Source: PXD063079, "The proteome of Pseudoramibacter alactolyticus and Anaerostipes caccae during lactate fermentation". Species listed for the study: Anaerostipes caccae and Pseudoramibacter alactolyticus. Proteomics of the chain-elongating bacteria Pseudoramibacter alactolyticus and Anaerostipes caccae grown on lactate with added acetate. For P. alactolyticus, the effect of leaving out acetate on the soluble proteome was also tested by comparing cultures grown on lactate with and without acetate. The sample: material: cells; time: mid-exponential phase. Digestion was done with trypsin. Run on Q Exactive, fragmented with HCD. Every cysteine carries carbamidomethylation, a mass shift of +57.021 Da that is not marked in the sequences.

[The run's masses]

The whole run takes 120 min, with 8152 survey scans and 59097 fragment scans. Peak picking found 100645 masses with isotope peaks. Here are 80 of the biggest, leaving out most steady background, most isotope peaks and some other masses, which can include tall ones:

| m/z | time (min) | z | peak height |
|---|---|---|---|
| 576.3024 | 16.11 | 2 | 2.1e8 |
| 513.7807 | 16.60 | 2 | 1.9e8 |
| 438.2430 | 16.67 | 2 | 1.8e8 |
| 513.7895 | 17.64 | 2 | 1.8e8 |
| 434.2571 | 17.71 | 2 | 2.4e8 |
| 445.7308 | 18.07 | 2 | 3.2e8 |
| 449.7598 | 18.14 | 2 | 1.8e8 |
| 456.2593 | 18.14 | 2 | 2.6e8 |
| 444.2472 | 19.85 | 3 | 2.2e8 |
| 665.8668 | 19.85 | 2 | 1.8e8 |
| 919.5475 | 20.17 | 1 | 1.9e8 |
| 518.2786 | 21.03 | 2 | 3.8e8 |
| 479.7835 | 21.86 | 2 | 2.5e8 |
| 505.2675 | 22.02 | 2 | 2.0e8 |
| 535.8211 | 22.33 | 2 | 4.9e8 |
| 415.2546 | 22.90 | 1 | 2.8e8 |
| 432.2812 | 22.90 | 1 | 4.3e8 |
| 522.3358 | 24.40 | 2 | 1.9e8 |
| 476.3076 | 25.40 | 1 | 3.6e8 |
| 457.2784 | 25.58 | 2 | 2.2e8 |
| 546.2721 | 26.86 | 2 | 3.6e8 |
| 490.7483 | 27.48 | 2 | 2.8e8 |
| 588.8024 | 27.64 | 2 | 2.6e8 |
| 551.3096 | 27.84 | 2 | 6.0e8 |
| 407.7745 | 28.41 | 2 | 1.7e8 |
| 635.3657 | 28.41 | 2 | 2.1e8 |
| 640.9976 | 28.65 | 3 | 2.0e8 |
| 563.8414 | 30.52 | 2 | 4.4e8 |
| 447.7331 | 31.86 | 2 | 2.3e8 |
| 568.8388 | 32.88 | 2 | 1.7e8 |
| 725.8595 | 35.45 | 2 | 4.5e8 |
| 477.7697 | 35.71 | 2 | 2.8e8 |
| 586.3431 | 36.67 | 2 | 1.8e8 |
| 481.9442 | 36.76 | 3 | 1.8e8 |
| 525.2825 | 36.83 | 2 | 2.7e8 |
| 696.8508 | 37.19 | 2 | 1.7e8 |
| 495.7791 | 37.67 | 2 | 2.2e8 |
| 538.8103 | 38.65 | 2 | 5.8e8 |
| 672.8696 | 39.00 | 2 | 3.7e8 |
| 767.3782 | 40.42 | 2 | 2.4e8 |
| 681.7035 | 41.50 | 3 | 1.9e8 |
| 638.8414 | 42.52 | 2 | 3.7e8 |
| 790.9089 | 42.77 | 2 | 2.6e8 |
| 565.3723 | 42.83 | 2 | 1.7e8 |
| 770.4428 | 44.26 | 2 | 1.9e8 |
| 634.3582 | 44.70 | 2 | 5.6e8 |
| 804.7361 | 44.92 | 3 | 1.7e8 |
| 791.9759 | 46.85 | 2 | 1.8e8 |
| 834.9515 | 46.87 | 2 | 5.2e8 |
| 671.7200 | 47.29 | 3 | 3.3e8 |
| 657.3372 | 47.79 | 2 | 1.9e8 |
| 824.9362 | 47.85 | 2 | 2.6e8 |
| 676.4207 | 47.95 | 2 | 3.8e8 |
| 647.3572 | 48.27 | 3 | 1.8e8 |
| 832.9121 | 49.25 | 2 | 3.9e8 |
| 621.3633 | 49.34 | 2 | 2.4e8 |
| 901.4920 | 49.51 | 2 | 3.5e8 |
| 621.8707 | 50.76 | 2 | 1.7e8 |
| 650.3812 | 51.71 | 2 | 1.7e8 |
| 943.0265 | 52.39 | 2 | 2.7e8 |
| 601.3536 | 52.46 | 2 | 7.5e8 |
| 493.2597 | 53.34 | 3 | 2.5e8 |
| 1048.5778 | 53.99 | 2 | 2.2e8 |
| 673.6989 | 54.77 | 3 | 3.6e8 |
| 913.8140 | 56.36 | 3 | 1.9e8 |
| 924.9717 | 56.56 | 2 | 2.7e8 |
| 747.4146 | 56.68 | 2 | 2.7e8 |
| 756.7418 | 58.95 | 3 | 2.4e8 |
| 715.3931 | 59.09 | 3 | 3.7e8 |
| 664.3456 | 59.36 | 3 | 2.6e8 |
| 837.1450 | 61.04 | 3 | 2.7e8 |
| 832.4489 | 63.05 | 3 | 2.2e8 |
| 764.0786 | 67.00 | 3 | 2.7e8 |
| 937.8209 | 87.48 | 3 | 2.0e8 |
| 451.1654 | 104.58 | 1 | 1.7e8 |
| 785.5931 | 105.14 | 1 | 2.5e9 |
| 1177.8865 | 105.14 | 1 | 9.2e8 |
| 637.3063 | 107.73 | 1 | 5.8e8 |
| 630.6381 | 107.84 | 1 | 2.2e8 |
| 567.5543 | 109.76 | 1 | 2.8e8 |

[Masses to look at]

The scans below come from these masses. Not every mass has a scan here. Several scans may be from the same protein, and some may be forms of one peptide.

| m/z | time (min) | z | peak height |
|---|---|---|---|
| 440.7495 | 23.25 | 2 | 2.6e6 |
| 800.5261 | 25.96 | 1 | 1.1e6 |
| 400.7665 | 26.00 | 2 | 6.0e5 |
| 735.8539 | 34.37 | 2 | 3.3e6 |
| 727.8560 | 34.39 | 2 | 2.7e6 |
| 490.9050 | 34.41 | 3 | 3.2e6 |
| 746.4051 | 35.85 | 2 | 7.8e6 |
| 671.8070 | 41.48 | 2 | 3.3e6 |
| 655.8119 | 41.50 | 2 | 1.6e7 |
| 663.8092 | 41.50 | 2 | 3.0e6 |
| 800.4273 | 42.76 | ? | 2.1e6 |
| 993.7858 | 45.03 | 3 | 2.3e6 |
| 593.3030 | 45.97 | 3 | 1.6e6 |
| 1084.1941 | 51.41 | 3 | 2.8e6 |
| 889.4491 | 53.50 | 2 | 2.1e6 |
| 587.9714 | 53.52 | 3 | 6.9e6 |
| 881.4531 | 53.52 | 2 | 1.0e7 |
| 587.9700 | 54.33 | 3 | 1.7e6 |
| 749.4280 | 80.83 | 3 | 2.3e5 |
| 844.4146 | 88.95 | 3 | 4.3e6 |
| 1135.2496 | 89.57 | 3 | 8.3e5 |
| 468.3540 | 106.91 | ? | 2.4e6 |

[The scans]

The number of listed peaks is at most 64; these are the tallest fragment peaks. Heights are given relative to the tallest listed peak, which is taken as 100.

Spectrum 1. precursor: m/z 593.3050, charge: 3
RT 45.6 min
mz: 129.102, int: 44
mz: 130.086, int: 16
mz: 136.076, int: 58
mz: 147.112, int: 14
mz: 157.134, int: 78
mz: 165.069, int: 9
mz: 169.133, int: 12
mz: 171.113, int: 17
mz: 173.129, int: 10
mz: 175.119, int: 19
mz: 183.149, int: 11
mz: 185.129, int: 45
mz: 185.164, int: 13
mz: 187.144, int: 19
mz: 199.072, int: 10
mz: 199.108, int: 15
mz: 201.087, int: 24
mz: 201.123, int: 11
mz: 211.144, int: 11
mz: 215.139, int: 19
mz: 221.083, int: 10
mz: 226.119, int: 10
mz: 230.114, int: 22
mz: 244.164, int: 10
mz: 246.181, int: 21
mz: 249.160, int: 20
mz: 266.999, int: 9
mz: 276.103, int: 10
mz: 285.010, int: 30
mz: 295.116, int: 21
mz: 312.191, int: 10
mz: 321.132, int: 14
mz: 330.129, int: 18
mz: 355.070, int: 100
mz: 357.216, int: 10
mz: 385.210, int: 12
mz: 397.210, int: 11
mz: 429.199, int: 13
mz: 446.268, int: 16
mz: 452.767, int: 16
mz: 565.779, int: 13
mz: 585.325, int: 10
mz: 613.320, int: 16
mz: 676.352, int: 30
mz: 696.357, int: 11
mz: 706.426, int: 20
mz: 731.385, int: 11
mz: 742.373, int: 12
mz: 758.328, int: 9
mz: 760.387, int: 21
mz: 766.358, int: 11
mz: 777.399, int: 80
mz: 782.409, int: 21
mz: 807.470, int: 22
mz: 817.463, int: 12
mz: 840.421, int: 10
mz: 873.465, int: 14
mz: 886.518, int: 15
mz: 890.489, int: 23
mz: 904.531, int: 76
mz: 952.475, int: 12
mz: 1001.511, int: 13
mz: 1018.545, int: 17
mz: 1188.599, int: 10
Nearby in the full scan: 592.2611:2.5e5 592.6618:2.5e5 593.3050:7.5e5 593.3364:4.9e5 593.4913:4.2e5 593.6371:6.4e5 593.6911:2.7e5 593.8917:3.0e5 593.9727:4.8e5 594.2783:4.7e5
Sequences that fit:
  ALAEEVM(ox)QLTTEAEVK [very high, 99%]
Source protein: Phosphoenolpyruvate-protein phosphotransferase (ptsP, B0MJA7, Anaerostipes caccae)
Peak assignments: 129.10 -> y1-H2O, 130.09 -> y1-NH3, 147.11 -> y1, 157.13 -> a2, 185.13 -> b2, 246.18 -> y2, 330.13 -> AEE internal, 357.22 -> y3-H2O, 385.21 -> b4, 429.20 -> AEEV internal, 446.27 -> y4, 585.33 -> a6, 613.32 -> b6, 676.35 -> y6, 696.36 -> b7-CH4SO, 777.40 -> y7, 873.47 -> y8-NH3, 890.49 -> y8, 1001.51 -> b9, 1018.55 -> y9
Likely interfering peptide: TLKDNTSIPTIFALSR, 3+, precursor 593.00. Ions: 175.12 -> y1, 215.14 -> b2, 706.43 -> y6, 760.39 -> b7, 807.47 -> y7, 904.53 -> y8

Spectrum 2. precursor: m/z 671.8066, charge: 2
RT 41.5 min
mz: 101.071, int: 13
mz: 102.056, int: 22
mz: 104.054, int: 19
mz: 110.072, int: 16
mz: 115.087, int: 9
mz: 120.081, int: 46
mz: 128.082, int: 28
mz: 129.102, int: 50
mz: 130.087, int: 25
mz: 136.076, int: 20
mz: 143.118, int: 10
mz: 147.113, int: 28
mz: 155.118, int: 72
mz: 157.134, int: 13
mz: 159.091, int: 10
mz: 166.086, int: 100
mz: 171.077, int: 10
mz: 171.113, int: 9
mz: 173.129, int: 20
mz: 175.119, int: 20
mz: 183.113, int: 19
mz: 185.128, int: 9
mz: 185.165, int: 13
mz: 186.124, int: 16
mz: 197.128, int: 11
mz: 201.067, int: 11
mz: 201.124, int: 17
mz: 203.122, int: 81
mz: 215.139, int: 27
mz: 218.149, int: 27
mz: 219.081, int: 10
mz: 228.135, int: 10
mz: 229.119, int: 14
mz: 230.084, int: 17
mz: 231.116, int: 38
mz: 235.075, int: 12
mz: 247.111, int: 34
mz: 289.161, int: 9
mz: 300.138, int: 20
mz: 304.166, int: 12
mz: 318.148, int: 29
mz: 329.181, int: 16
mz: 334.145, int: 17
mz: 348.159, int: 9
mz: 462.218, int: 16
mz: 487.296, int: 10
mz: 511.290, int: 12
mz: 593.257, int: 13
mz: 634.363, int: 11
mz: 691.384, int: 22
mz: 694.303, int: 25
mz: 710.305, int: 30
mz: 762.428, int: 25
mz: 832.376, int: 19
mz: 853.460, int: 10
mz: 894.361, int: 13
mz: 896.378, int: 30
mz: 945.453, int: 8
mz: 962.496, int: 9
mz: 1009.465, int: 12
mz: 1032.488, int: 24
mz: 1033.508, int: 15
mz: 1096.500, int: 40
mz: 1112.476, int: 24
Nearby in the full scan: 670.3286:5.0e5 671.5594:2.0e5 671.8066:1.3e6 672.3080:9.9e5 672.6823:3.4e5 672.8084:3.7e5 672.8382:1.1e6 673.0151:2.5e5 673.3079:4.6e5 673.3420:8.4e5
Sequences that fit:
  VM(ox)SLWTM(ox)DEAK [high, 95%]
Source protein: Phosphoenolpyruvate-protein phosphotransferase (ptsP, B0MJA7, Anaerostipes caccae)
Peak assignments: 102.06 -> immonium E, 104.05 -> immonium M, 129.10 -> y1-H2O, 130.09 -> y1-NH3, 147.11 -> y1, 159.09 -> immonium W, 183.11 -> b2-CH4SO, 201.12 -> y2-NH3, 218.15 -> y2, 247.11 -> b2, 329.18 -> y3-H2O, 334.15 -> b3, 348.16 -> M(ox)SL internal, 462.22 -> y4, 710.31 -> y6, 896.38 -> y7, 1009.47 -> y8, 1096.50 -> y9

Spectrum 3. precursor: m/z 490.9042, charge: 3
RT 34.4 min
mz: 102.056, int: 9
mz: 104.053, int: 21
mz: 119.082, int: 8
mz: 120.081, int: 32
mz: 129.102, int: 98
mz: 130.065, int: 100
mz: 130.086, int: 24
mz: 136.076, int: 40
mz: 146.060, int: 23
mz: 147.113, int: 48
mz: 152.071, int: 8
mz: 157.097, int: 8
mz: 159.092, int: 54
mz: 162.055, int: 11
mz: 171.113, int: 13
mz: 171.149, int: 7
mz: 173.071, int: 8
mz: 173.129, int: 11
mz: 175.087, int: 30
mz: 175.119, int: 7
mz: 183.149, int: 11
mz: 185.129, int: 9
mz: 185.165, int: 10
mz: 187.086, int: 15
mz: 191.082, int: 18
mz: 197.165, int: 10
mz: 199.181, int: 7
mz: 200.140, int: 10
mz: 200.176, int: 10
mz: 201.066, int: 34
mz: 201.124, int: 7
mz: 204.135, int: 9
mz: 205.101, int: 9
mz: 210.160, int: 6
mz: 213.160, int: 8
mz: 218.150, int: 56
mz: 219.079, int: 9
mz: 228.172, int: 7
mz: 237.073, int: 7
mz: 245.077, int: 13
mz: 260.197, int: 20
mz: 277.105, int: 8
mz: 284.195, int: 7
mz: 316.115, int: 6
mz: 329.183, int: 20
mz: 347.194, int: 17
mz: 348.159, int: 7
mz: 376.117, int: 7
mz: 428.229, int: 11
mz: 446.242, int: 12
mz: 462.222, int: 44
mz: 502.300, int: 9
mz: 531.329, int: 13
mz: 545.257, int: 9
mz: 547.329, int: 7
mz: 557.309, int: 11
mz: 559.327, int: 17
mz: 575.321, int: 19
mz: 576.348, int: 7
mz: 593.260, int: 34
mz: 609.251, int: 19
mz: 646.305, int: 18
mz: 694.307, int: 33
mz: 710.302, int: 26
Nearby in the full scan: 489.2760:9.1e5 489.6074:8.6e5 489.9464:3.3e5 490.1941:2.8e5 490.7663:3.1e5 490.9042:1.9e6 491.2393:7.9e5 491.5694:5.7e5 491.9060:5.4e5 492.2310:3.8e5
Relative to scan 2, the neutral mass is about 128.09 Da heavier. The peaks in common include that scan's y1, y2, y4 and y6.
Sequences that fit:
  KVM(ox)SLWTM(ox)DEAK [high, 95%]
Source protein: Phosphoenolpyruvate-protein phosphotransferase (ptsP, B0MJA7, Anaerostipes caccae)
Peak assignments: 102.06 -> immonium E, 104.05 -> immonium M, 129.10 -> y1-H2O, 130.09 -> y1-NH3, 147.11 -> y1, 159.09 -> immonium W, 200.14 -> y2-H2O, 200.18 -> a2, 201.12 -> y2-NH3, 210.16 -> b2-H2O, 218.15 -> y2, 228.17 -> b2, 316.12 -> DEA internal, 329.18 -> y3-H2O, 347.19 -> y3, 348.16 -> M(ox)SL internal, 462.22 -> y4, 545.26 -> y5-CH4SO, 547.33 -> a5, 557.31 -> b5-H2O, 575.32 -> b5, 609.25 -> y5, 646.31 -> y6-CH4SO, 710.30 -> y6

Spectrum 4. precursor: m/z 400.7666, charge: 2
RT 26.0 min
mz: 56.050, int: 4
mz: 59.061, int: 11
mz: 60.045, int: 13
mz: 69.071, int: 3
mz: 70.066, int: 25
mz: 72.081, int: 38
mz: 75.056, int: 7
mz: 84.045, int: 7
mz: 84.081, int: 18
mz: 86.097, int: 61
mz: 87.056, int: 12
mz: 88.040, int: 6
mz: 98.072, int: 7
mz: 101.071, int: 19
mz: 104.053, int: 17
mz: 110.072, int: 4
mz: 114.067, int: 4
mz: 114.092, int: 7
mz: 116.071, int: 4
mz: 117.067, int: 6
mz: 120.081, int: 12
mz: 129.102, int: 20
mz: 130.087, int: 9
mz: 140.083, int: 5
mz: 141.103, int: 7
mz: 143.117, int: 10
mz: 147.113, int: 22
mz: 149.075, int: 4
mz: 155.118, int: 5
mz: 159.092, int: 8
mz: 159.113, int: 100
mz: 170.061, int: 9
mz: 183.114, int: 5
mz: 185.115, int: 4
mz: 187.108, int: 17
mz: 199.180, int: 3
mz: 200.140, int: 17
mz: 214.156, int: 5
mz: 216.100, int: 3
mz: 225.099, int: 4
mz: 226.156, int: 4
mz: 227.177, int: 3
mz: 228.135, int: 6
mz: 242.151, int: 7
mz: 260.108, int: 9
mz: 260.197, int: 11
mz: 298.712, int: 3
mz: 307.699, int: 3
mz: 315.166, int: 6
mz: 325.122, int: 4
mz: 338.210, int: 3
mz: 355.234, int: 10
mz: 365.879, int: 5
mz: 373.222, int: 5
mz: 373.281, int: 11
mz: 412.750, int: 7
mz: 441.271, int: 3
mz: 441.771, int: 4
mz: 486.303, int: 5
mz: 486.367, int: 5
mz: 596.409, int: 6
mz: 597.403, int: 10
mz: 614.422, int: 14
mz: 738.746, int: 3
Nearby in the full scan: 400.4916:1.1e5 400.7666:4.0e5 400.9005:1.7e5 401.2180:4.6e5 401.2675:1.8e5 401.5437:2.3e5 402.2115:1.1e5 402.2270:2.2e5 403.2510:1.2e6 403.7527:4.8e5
Sequences that fit:
  SVQILLK [very high, 99%]
Source protein: 2-succinyl-5-enolpyruvyl-6-hydroxy-3-cyclohexene-1-carboxylic-acid synthase (ANACAC_00199, B0M997, Anaerostipes caccae)
Peak assignments: 60.05 -> a1, 72.08 -> immonium V, 84.05 -> immonium Q-NH3, 84.08 -> immonium K-NH3, 86.10 -> immonium L/I, 101.07 -> immonium Q, 129.10 -> y1-H2O, 130.09 -> y1-NH3, 147.11 -> y1, 159.11 -> a2, 187.11 -> b2, 199.18 -> IL-CO internal, 200.14 -> VQ-CO internal, 214.16 -> QI-CO internal, 227.18 -> IL internal, 228.14 -> VQ internal, 242.15 -> QI internal, 260.20 -> y2, 315.17 -> b3, 355.23 -> QIL internal, 373.28 -> y3, 486.37 -> y4, 597.40 -> y5-NH3, 614.42 -> y5

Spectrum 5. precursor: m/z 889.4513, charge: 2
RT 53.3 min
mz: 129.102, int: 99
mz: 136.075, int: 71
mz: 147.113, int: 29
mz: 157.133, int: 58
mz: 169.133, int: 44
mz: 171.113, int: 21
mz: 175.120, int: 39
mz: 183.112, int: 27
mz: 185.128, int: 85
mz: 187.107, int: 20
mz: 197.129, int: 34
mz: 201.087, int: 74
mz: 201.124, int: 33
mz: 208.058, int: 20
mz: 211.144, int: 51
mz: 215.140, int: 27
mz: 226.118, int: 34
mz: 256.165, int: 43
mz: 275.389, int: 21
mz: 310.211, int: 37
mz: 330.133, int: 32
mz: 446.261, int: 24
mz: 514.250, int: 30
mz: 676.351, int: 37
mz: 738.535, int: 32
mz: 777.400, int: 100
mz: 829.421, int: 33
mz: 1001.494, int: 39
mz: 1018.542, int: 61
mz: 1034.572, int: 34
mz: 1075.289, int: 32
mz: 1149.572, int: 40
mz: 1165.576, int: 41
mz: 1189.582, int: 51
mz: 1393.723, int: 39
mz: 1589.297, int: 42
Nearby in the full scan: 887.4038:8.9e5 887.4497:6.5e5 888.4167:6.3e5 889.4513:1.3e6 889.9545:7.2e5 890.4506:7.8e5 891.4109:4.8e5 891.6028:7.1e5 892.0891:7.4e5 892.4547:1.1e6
Same neutral mass as scan 1, at another charge, but 8 min later. The peaks in common include that scan's b2, b9, y1, y4, y6, y7 and y9.
Sequences that fit:
  ALAEEVM(ox)QLTTEAEVK [very high, 99%]
Source protein: Phosphoenolpyruvate-protein phosphotransferase (ptsP, B0MJA7, Anaerostipes caccae)
Peak assignments: 129.10 -> y1-H2O, 147.11 -> y1, 157.13 -> a2, 185.13 -> b2, 256.17 -> b3, 446.26 -> y4, 514.25 -> b5, 676.35 -> y6, 777.40 -> y7, 1001.49 -> b9, 1018.54 -> y9, 1165.58 -> y10

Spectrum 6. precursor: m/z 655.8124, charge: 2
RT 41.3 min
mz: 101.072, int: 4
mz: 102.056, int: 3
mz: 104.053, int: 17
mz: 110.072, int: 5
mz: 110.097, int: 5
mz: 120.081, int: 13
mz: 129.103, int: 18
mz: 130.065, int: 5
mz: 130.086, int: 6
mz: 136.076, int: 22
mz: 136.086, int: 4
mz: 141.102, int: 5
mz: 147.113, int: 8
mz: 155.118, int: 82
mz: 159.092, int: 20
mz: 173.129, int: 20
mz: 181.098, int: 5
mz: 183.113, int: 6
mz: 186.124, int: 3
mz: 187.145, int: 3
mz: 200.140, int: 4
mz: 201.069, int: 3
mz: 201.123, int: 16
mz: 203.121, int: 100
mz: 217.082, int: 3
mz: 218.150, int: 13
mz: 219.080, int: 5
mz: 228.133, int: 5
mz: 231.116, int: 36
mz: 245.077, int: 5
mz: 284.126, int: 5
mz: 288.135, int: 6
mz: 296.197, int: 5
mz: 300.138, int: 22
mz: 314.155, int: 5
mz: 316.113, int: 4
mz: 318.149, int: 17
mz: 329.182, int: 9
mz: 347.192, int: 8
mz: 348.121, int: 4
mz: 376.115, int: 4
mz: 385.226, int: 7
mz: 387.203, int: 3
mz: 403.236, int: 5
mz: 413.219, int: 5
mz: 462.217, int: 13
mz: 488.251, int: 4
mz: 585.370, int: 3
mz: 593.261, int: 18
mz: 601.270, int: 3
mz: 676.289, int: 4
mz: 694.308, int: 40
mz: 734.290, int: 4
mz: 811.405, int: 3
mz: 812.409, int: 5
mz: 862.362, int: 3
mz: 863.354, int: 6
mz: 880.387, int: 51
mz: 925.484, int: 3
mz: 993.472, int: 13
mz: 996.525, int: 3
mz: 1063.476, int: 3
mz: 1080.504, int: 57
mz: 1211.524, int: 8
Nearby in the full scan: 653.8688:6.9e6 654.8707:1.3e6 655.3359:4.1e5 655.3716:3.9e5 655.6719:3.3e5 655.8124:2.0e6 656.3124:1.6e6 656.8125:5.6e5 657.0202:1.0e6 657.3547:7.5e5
Relative to scan 2, this peptide measures about 31.99 Da lighter. The peaks in common include that scan's y1, y2 and y4.
Sequences that fit:
  VMSLWTMDEAK [very high, 99%]
Source protein: Phosphoenolpyruvate-protein phosphotransferase (ptsP, B0MJA7, Anaerostipes caccae)
Peak assignments: 102.06 -> immonium E, 104.05 -> immonium M, 129.10 -> y1-H2O, 130.09 -> y1-NH3, 147.11 -> y1, 159.09 -> immonium W, 200.14 -> y2-H2O, 201.07 -> MS-H2O internal, 201.12 -> y2-NH3, 203.12 -> a2, 217.08 -> DE-CO internal, 218.15 -> y2, 219.08 -> MS internal, 231.12 -> b2, 245.08 -> DE internal, 288.14 -> WT internal, 300.14 -> b3-H2O, 316.11 -> DEA internal, 318.15 -> b3, 329.18 -> y3-H2O, 347.19 -> y3, 348.12 -> TMD internal, 376.12 -> MDE internal, 387.20 -> SLW internal, 413.22 -> b4-H2O, 462.22 -> y4, 488.25 -> SLWT internal, 593.26 -> y5, 694.31 -> y6, 863.35 -> y7-NH3, 880.39 -> y7, 993.47 -> y8, 1063.48 -> y9-NH3, 1080.50 -> y9

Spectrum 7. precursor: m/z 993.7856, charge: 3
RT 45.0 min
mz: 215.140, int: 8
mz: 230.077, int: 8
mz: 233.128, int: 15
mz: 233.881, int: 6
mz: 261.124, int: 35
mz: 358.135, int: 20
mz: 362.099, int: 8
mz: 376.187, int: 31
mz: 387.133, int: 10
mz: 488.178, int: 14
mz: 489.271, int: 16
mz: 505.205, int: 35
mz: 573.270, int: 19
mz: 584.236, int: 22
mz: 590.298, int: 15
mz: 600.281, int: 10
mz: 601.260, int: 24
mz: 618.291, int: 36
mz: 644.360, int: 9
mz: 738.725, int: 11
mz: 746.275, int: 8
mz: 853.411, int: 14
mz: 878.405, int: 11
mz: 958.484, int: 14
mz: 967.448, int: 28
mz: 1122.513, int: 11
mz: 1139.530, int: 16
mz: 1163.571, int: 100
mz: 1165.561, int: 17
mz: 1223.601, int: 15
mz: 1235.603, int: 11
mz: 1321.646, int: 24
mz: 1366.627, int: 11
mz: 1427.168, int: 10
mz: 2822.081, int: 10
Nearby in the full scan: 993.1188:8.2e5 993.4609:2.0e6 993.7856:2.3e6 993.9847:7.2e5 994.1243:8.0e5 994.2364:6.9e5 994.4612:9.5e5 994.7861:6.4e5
Sequences that fit: unassigned

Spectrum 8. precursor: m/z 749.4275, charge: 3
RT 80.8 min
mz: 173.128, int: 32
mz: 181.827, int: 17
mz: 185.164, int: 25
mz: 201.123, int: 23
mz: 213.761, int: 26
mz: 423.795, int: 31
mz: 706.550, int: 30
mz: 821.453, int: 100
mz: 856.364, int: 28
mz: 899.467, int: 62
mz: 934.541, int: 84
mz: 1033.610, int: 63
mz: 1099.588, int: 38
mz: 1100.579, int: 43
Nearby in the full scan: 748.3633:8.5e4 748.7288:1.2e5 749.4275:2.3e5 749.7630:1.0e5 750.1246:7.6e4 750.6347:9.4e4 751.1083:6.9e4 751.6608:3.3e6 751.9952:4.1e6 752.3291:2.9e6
Sequences that fit:
  RPELIPDIVISLGNFVATYK picked at isotope +1 [high, 90%]
Source protein: 2-succinyl-5-enolpyruvyl-6-hydroxy-3-cyclohexene-1-carboxylic-acid synthase (ANACAC_00199, B0M997, Anaerostipes caccae)
Peak assignments: 173.13 -> IS-CO internal, 201.12 -> IS internal, 821.45 -> b7, 899.47 -> y8, 934.54 -> b8, 1033.61 -> b9, 1099.59 -> y10

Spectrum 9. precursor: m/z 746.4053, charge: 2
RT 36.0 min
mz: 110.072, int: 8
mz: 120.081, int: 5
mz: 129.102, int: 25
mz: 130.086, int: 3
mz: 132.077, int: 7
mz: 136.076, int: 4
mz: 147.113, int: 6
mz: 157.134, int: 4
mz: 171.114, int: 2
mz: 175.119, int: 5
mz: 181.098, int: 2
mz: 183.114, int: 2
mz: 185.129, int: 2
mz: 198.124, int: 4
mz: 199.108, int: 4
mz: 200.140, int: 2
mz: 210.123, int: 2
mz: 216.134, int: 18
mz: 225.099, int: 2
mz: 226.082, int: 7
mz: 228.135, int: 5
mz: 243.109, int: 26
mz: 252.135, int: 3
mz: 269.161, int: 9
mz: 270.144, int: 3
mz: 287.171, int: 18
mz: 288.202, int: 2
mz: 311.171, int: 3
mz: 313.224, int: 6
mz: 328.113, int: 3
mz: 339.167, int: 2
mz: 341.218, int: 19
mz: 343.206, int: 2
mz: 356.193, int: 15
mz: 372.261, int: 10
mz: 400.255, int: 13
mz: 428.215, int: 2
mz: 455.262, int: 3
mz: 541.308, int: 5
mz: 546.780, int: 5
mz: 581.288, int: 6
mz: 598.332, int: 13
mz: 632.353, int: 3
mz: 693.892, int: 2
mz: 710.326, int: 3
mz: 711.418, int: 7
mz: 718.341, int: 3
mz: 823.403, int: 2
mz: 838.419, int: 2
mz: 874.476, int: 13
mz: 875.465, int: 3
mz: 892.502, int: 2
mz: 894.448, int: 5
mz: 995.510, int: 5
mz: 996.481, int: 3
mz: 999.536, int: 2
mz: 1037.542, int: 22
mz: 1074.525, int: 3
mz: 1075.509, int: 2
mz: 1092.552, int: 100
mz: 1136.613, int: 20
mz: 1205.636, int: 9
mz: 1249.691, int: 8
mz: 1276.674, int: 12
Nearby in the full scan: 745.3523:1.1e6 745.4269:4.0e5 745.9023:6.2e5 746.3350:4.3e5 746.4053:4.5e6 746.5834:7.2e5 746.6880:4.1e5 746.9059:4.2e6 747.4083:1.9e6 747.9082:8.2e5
Sequences that fit:
  NQIVYYLGPTPAR [very high, 99%]
Source protein: Hydrolyase, tartrate beta subunit/fumarate domain protein, Fe-S type (ANACAC_02788, B0MGR9, Anaerostipes caccae)
Peak assignments: 136.08 -> immonium Y, 175.12 -> y1, 225.10 -> b2-H2O, 226.08 -> b2-NH3, 243.11 -> b2, 252.14 -> TPA-H2O internal, 270.14 -> TPA internal, 339.17 -> b3-NH3, 341.22 -> QIV internal, 343.21 -> y3, 356.19 -> b3, 455.26 -> b4, 541.31 -> y5, 598.33 -> y6, 711.42 -> y7, 874.48 -> y8, 1037.54 -> y9, 1136.61 -> y10, 1249.69 -> y11
Likely interfering peptide: SKAIPTAIEFMQR, 2+, precursor 746.40. Ions: 216.13 -> b2, 287.17 -> b3, 400.26 -> b4, 581.29 -> y4, 710.33 -> y5, 894.45 -> y7, 1092.55 -> y9, 1205.64 -> y10, 1276.67 -> y11

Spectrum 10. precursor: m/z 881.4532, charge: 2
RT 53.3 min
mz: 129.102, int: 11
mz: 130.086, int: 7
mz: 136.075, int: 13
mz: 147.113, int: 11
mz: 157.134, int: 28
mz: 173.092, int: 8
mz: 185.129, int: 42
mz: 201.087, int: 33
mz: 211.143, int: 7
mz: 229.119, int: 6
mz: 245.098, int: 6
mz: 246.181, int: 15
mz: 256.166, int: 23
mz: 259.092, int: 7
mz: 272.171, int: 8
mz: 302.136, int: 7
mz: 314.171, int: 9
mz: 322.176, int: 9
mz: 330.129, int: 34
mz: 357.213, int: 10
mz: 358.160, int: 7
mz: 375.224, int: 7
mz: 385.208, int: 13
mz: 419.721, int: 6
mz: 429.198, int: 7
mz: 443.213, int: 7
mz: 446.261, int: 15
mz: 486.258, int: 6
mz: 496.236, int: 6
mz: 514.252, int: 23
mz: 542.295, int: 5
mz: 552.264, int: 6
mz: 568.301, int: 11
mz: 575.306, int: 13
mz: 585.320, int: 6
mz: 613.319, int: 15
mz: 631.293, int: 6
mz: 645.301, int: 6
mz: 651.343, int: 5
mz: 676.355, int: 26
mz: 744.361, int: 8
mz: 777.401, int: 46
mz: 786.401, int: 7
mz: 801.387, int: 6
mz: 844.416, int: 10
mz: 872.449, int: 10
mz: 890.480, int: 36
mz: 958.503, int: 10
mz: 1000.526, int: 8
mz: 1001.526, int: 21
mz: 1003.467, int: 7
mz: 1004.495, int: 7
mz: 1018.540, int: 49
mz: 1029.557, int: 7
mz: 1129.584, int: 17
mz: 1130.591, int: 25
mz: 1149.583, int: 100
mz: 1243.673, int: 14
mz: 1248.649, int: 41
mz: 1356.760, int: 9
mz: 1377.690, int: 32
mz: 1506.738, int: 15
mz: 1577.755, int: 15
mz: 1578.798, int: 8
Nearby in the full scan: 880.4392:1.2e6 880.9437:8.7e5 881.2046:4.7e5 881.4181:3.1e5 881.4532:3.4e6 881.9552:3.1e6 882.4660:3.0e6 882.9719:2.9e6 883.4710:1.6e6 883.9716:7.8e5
Relative to scan 5, this peptide measures about 16.00 Da lighter. The peaks in common include that scan's b2, b3, b5, y1, y4, y6, y7 and y9. Shifted by that mass: scan 5's y10 to 1149.58.
Sequences that fit:
  ALAEEVMQLTTEAEVK [very high, 99%]
Source protein: Phosphoenolpyruvate-protein phosphotransferase (ptsP, B0MJA7, Anaerostipes caccae)
Peak assignments: 129.10 -> y1-H2O, 130.09 -> y1-NH3, 147.11 -> y1, 157.13 -> a2, 173.09 -> AE-CO internal, 185.13 -> b2, 201.09 -> AE internal, 229.12 -> EV internal, 246.18 -> y2, 256.17 -> b3, 259.09 -> EE internal, 302.14 -> TEA internal, 314.17 -> LAE internal, 330.13 -> AEE internal, 357.21 -> y3-H2O, 358.16 -> EEV internal, 375.22 -> y3, 385.21 -> b4, 429.20 -> AEEV internal, 443.21 -> LAEE internal, 446.26 -> y4, 486.26 -> a5, 496.24 -> b5-H2O, 514.25 -> b5, 575.31 -> y5, 613.32 -> b6, 676.36 -> y6, 744.36 -> b7, 777.40 -> y7, 872.45 -> prec-H2O++, 890.48 -> y8, 1000.53 -> y9-H2O, 1018.54 -> y9, 1149.58 -> y10, 1248.65 -> y11, 1377.69 -> y12, 1506.74 -> y13

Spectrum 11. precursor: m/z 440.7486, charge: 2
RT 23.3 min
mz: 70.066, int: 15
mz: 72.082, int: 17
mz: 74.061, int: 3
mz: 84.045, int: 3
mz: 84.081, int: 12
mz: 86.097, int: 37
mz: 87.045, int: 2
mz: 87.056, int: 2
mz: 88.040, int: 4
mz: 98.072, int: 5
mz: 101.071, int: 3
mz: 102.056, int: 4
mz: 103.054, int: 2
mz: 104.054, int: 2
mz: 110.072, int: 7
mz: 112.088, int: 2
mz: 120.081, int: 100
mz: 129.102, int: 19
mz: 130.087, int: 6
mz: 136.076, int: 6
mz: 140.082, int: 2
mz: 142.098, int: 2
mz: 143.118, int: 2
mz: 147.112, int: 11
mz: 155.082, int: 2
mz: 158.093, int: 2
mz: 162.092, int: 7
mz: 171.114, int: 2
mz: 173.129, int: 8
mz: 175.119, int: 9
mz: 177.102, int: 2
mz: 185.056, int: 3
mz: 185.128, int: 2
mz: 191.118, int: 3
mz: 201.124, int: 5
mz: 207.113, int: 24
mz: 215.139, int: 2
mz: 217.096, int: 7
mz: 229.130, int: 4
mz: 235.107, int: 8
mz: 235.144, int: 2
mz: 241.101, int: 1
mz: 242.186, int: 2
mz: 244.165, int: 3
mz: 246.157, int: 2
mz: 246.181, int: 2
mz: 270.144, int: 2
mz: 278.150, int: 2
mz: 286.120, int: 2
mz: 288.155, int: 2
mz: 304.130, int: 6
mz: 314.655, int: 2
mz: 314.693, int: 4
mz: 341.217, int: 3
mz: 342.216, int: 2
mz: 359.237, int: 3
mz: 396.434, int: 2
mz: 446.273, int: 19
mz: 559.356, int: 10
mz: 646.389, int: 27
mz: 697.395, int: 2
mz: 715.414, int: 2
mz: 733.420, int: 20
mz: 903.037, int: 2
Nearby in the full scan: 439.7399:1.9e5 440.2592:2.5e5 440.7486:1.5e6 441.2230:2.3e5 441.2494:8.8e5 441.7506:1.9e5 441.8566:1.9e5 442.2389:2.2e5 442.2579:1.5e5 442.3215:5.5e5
Sequences that fit:
  FSSLSIAR [very high, 99%]
Source protein: 2-succinyl-5-enolpyruvyl-6-hydroxy-3-cyclohexene-1-carboxylic-acid synthase (ANACAC_00199, B0M997, Anaerostipes caccae)
Peak assignments: 86.10 -> immonium L/I, 112.09 -> immonium R-NH3, 120.08 -> immonium F, 158.09 -> y1-NH3, 173.13 -> SL-CO internal, 175.12 -> y1, 185.13 -> IA internal, 201.12 -> SL internal, 207.11 -> a2, 217.10 -> b2-H2O, 229.13 -> y2-NH3, 235.11 -> b2, 246.16 -> y2, 270.14 -> SSL-H2O internal, 288.16 -> SSL internal, 304.13 -> b3-H2O, 314.69 -> y6-H2O++, 342.22 -> y3-NH3, 359.24 -> y3, 446.27 -> y4, 559.36 -> y5, 646.39 -> y6, 715.41 -> y7-H2O, 733.42 -> y7

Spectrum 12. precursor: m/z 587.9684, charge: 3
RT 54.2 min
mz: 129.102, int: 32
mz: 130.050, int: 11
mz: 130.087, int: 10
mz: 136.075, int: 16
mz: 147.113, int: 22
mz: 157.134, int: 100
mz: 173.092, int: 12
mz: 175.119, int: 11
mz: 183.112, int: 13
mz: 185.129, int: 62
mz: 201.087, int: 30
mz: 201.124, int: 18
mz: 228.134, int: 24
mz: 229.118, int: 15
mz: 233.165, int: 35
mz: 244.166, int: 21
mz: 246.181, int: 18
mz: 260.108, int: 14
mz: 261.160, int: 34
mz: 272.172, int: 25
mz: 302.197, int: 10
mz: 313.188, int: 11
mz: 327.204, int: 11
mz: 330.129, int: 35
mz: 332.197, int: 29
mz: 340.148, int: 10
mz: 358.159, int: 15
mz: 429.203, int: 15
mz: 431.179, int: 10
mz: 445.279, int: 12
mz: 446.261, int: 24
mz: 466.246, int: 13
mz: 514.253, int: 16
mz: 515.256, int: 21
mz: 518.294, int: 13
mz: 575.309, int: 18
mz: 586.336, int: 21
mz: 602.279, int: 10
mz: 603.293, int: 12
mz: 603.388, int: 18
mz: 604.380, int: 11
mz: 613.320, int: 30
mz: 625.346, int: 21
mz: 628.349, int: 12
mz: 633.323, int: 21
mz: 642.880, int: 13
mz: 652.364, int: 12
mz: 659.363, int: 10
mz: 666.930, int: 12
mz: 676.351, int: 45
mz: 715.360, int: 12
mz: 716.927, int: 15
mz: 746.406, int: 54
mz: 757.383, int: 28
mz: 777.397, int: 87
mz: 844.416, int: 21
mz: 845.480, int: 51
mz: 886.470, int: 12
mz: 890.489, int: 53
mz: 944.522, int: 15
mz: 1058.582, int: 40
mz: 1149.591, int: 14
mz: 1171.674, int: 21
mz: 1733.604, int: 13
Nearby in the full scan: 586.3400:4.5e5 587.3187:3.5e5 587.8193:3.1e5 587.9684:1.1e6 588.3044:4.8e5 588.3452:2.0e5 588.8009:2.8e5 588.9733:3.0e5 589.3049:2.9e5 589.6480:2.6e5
The same neutral mass as scan 10, in a different charge state. Recurring here: scan 10's y1, y2, y4, y5, y6, y7, y8 and y10.
Sequences that fit:
  ALAEEVMQLTTEAEVK [very high, 99%]
Source protein: Phosphoenolpyruvate-protein phosphotransferase (ptsP, B0MJA7, Anaerostipes caccae)
Peak assignments: 129.10 -> y1-H2O, 130.09 -> y1-NH3, 147.11 -> y1, 157.13 -> a2, 185.13 -> b2, 246.18 -> y2, 330.13 -> AEE internal, 358.16 -> EEV internal, 431.18 -> TEAE internal, 446.26 -> y4, 514.25 -> b5, 575.31 -> y5, 613.32 -> b6, 676.35 -> y6, 777.40 -> y7, 890.49 -> y8, 1149.59 -> y10

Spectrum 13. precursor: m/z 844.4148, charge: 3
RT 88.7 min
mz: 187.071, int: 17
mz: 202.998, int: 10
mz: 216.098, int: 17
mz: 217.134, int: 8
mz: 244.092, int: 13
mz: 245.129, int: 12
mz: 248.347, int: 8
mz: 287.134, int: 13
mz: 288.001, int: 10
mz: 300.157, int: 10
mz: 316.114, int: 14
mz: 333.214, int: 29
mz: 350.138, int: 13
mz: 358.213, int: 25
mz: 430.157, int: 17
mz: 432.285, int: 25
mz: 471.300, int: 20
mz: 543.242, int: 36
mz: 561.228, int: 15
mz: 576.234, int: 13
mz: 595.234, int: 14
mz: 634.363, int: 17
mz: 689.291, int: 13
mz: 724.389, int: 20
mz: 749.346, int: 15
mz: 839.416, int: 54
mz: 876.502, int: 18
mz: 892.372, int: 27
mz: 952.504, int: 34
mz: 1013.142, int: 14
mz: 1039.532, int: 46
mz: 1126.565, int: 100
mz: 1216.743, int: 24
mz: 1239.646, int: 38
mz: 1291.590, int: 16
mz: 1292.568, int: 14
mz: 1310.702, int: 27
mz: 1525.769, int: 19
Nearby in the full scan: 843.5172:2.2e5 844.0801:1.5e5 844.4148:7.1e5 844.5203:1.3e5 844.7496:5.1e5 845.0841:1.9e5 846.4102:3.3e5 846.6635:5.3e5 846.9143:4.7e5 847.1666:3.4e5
Sequences that fit:
  DAENIYDALSQALSSLDYEVSVK picked at isotope +1 [very high, 99%]
Source protein: DUF5105 domain-containing protein (ANACAC_01410, B0MCW8, Anaerostipes caccae)
Peak assignments: 187.07 -> b2, 216.10 -> SQ internal, 244.09 -> EN internal, 287.13 -> SQA internal, 300.16 -> DAL internal, 316.11 -> b3, 333.21 -> y3, 350.14 -> YDA internal, 430.16 -> b4, 432.29 -> y4, 543.24 -> b5, 724.39 -> y6, 839.42 -> y7, 892.37 -> b8, 952.50 -> y8, 1039.53 -> y9, 1126.57 -> y10, 1239.65 -> y11, 1291.59 -> b12, 1310.70 -> y12, 1525.77 -> y14

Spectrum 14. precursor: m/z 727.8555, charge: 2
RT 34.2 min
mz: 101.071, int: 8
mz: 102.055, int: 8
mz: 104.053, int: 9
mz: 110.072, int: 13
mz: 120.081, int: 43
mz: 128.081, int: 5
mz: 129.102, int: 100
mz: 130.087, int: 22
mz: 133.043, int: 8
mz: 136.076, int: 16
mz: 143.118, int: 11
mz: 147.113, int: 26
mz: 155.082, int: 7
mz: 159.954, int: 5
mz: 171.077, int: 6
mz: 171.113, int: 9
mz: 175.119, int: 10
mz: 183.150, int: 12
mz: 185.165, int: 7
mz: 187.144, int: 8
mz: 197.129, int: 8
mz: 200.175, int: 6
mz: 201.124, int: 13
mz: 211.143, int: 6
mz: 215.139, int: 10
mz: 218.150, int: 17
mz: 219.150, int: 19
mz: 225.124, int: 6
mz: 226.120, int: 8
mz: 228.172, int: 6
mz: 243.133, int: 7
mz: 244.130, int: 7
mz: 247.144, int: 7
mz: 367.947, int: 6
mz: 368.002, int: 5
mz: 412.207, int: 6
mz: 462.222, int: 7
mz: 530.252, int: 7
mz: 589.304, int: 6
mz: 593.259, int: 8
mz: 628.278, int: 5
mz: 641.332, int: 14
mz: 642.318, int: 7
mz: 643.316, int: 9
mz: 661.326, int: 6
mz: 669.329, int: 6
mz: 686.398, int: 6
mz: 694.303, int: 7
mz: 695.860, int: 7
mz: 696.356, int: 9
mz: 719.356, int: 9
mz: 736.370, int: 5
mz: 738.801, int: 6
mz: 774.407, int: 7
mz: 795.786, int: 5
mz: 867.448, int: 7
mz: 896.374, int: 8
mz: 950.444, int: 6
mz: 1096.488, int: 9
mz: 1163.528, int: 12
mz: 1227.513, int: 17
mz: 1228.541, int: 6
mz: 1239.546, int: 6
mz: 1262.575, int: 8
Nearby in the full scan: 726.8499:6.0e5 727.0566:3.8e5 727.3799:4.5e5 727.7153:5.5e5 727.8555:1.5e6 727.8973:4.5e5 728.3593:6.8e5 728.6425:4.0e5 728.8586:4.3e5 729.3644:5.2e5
Against scan 3, this peptide measures about 15.99 Da lighter. Shared peaks include scan 3's b2, y1, y2 and y4. Moved by the same mass: that scan's y5 to 593.26, y6 to 694.30.
Sequences that fit:
  KVM(ox)SLWTMDEAK [low, 55%]
  KVMSLWTM(ox)DEAK [low, 40%]
  KVMSLW(ox)TMDEAK [very low, 5%]
Localization is not certain.
Source protein: Phosphoenolpyruvate-protein phosphotransferase (ptsP, B0MJA7, Anaerostipes caccae)
Peak assignments for the first candidate: 102.06 -> immonium E, 104.05 -> immonium M, 129.10 -> y1-H2O, 130.09 -> y1-NH3, 147.11 -> y1, 200.18 -> a2, 201.12 -> y2-NH3, 211.14 -> b2-NH3, 218.15 -> y2, 228.17 -> b2, 462.22 -> y4, 593.26 -> y5, 694.30 -> y6, 695.86 -> prec-CH4SO++, 696.36 -> prec-CH4SO++ isotope

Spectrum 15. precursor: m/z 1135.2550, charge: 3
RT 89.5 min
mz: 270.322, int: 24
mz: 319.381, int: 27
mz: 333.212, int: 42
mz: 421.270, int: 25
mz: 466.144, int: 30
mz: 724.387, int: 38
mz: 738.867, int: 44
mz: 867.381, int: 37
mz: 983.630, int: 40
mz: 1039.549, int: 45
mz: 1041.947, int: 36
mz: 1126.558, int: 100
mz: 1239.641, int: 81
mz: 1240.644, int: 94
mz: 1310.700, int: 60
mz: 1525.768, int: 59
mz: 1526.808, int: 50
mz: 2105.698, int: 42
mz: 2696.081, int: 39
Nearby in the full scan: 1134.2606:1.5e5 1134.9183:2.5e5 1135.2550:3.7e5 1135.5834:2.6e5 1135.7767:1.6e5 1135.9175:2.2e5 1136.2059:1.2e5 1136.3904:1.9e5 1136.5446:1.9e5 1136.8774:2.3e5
Sequences that fit:
  SAGITLTTKDAENIYDALSQALSSLDYEVSVK picked at isotope +1 [low, 55%]
Source protein: DUF5105 domain-containing protein (ANACAC_01410, B0MCW8, Anaerostipes caccae), if the peptide is right
Peak assignments: 333.21 -> y3, 724.39 -> y6, 1126.56 -> y10, 1239.64 -> y11, 1240.64 -> y11 isotope, 1525.77 -> y14

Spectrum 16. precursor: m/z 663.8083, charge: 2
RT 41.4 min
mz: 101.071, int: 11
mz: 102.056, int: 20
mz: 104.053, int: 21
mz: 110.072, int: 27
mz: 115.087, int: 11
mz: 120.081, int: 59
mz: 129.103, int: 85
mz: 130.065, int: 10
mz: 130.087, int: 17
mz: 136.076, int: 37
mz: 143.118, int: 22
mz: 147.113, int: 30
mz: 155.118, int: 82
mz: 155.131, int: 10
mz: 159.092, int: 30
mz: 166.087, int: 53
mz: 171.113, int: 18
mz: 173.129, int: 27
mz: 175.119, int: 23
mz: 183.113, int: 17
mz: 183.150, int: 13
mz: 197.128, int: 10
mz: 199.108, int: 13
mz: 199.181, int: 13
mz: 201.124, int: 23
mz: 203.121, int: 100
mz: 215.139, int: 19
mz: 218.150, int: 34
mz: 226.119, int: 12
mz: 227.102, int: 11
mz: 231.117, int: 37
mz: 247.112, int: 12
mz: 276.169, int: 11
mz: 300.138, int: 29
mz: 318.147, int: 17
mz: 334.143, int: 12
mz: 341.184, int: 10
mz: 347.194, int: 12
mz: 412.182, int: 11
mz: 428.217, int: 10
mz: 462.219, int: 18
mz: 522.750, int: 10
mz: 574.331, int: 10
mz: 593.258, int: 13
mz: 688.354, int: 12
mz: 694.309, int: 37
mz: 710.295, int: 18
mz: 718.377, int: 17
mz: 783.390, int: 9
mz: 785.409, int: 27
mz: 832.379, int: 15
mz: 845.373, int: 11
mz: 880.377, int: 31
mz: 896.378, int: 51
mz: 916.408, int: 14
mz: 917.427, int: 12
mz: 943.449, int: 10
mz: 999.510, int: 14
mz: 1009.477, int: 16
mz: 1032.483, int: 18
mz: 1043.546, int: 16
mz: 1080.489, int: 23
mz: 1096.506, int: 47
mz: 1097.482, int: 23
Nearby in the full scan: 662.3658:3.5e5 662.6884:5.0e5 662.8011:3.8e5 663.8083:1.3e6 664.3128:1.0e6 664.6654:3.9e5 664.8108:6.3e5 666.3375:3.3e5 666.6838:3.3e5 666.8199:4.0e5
Compared with scan 2, the neutral mass is about 16.00 Da lighter. The peaks in common include scan 2's y1, y2, y4, y6, y7, y8 and y9. Moved by the same mass: that scan's b2 to 231.12, b3 to 318.15.
Sequences that fit:
  VMSLWTM(ox)DEAK [low, 60%]
  VMSLW(ox)TMDEAK [low, 40%]
Localization is not certain.
Source protein: Phosphoenolpyruvate-protein phosphotransferase (ptsP, B0MJA7, Anaerostipes caccae)
Peak assignments for the first candidate: 102.06 -> immonium E, 104.05 -> immonium M, 129.10 -> y1-H2O, 130.09 -> y1-NH3, 147.11 -> y1, 159.09 -> immonium W, 201.12 -> y2-NH3, 203.12 -> a2, 218.15 -> y2, 231.12 -> b2, 300.14 -> b3-H2O, 318.15 -> b3, 347.19 -> y3, 462.22 -> y4, 710.30 -> y6, 832.38 -> y7-CH4SO, 896.38 -> y7, 1009.48 -> y8, 1096.51 -> y9

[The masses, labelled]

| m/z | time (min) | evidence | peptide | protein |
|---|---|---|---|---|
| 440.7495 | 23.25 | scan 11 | FSSLSIAR | 2-succinyl-5-enolpyruvyl-6-hydroxy-3-cyclohexene-1-carboxylic-acid synthase (B0M997) |
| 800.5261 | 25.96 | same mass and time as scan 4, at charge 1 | SVQILLK | 2-succinyl-5-enolpyruvyl-6-hydroxy-3-cyclohexene-1-carboxylic-acid synthase (B0M997) |
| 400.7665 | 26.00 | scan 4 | SVQILLK | 2-succinyl-5-enolpyruvyl-6-hydroxy-3-cyclohexene-1-carboxylic-acid synthase (B0M997) |
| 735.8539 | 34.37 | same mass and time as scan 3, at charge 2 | KVM(ox)SLWTM(ox)DEAK | ptsP |
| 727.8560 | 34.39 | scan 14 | KVM(ox)SLWTMDEAK (site uncertain) | ptsP |
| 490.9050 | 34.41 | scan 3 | KVM(ox)SLWTM(ox)DEAK | ptsP |
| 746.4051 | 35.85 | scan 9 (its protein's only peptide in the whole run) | NQIVYYLGPTPAR | Hydrolyase, tartrate beta subunit/fumarate domain protein, Fe-S type (B0MGR9) (rests on one peptide) |
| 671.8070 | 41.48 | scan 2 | VM(ox)SLWTM(ox)DEAK | ptsP |
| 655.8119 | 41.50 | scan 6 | VMSLWTMDEAK | ptsP |
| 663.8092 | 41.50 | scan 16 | VMSLWTM(ox)DEAK (site uncertain) | ptsP |
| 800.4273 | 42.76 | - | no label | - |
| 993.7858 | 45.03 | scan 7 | no label | - |
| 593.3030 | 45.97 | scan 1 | ALAEEVM(ox)QLTTEAEVK | ptsP |
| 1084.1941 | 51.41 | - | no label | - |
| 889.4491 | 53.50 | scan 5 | ALAEEVM(ox)QLTTEAEVK | ptsP |
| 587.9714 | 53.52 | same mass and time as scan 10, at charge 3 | ALAEEVMQLTTEAEVK | ptsP |
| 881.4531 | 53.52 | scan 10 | ALAEEVMQLTTEAEVK | ptsP |
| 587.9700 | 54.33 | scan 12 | ALAEEVMQLTTEAEVK | ptsP |
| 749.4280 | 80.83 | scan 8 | RPELIPDIVISLGNFVATYK picked at isotope +1 | 2-succinyl-5-enolpyruvyl-6-hydroxy-3-cyclohexene-1-carboxylic-acid synthase (B0M997) |
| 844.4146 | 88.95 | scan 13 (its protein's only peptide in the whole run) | DAENIYDALSQALSSLDYEVSVK picked at isotope +1 | DUF5105 domain-containing protein (B0MCW8) (rests on one peptide) |
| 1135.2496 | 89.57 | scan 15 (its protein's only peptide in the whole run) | SAGITLTTKDAENIYDALSQALSSLDYEVSVK picked at isotope +1 (uncertain) | DUF5105 domain-containing protein (B0MCW8), if the peptide is right (rests on one peptide) |
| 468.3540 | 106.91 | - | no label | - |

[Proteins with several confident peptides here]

- Scans 1, 2, 3, 5, 6, 10, 12, 14 and 16: 3 peptides of Phosphoenolpyruvate-protein phosphotransferase (ptsP, B0MJA7, Anaerostipes caccae). These scans cover residues 533-560 of its 569 residues.
- Scans 4, 8 and 11: 3 peptides of 2-succinyl-5-enolpyruvyl-6-hydroxy-3-cyclohexene-1-carboxylic-acid synthase (ANACAC_00199, B0M997, Anaerostipes caccae). These scans cover residues 7-13, 266-285 and 360-367 of its 577 residues.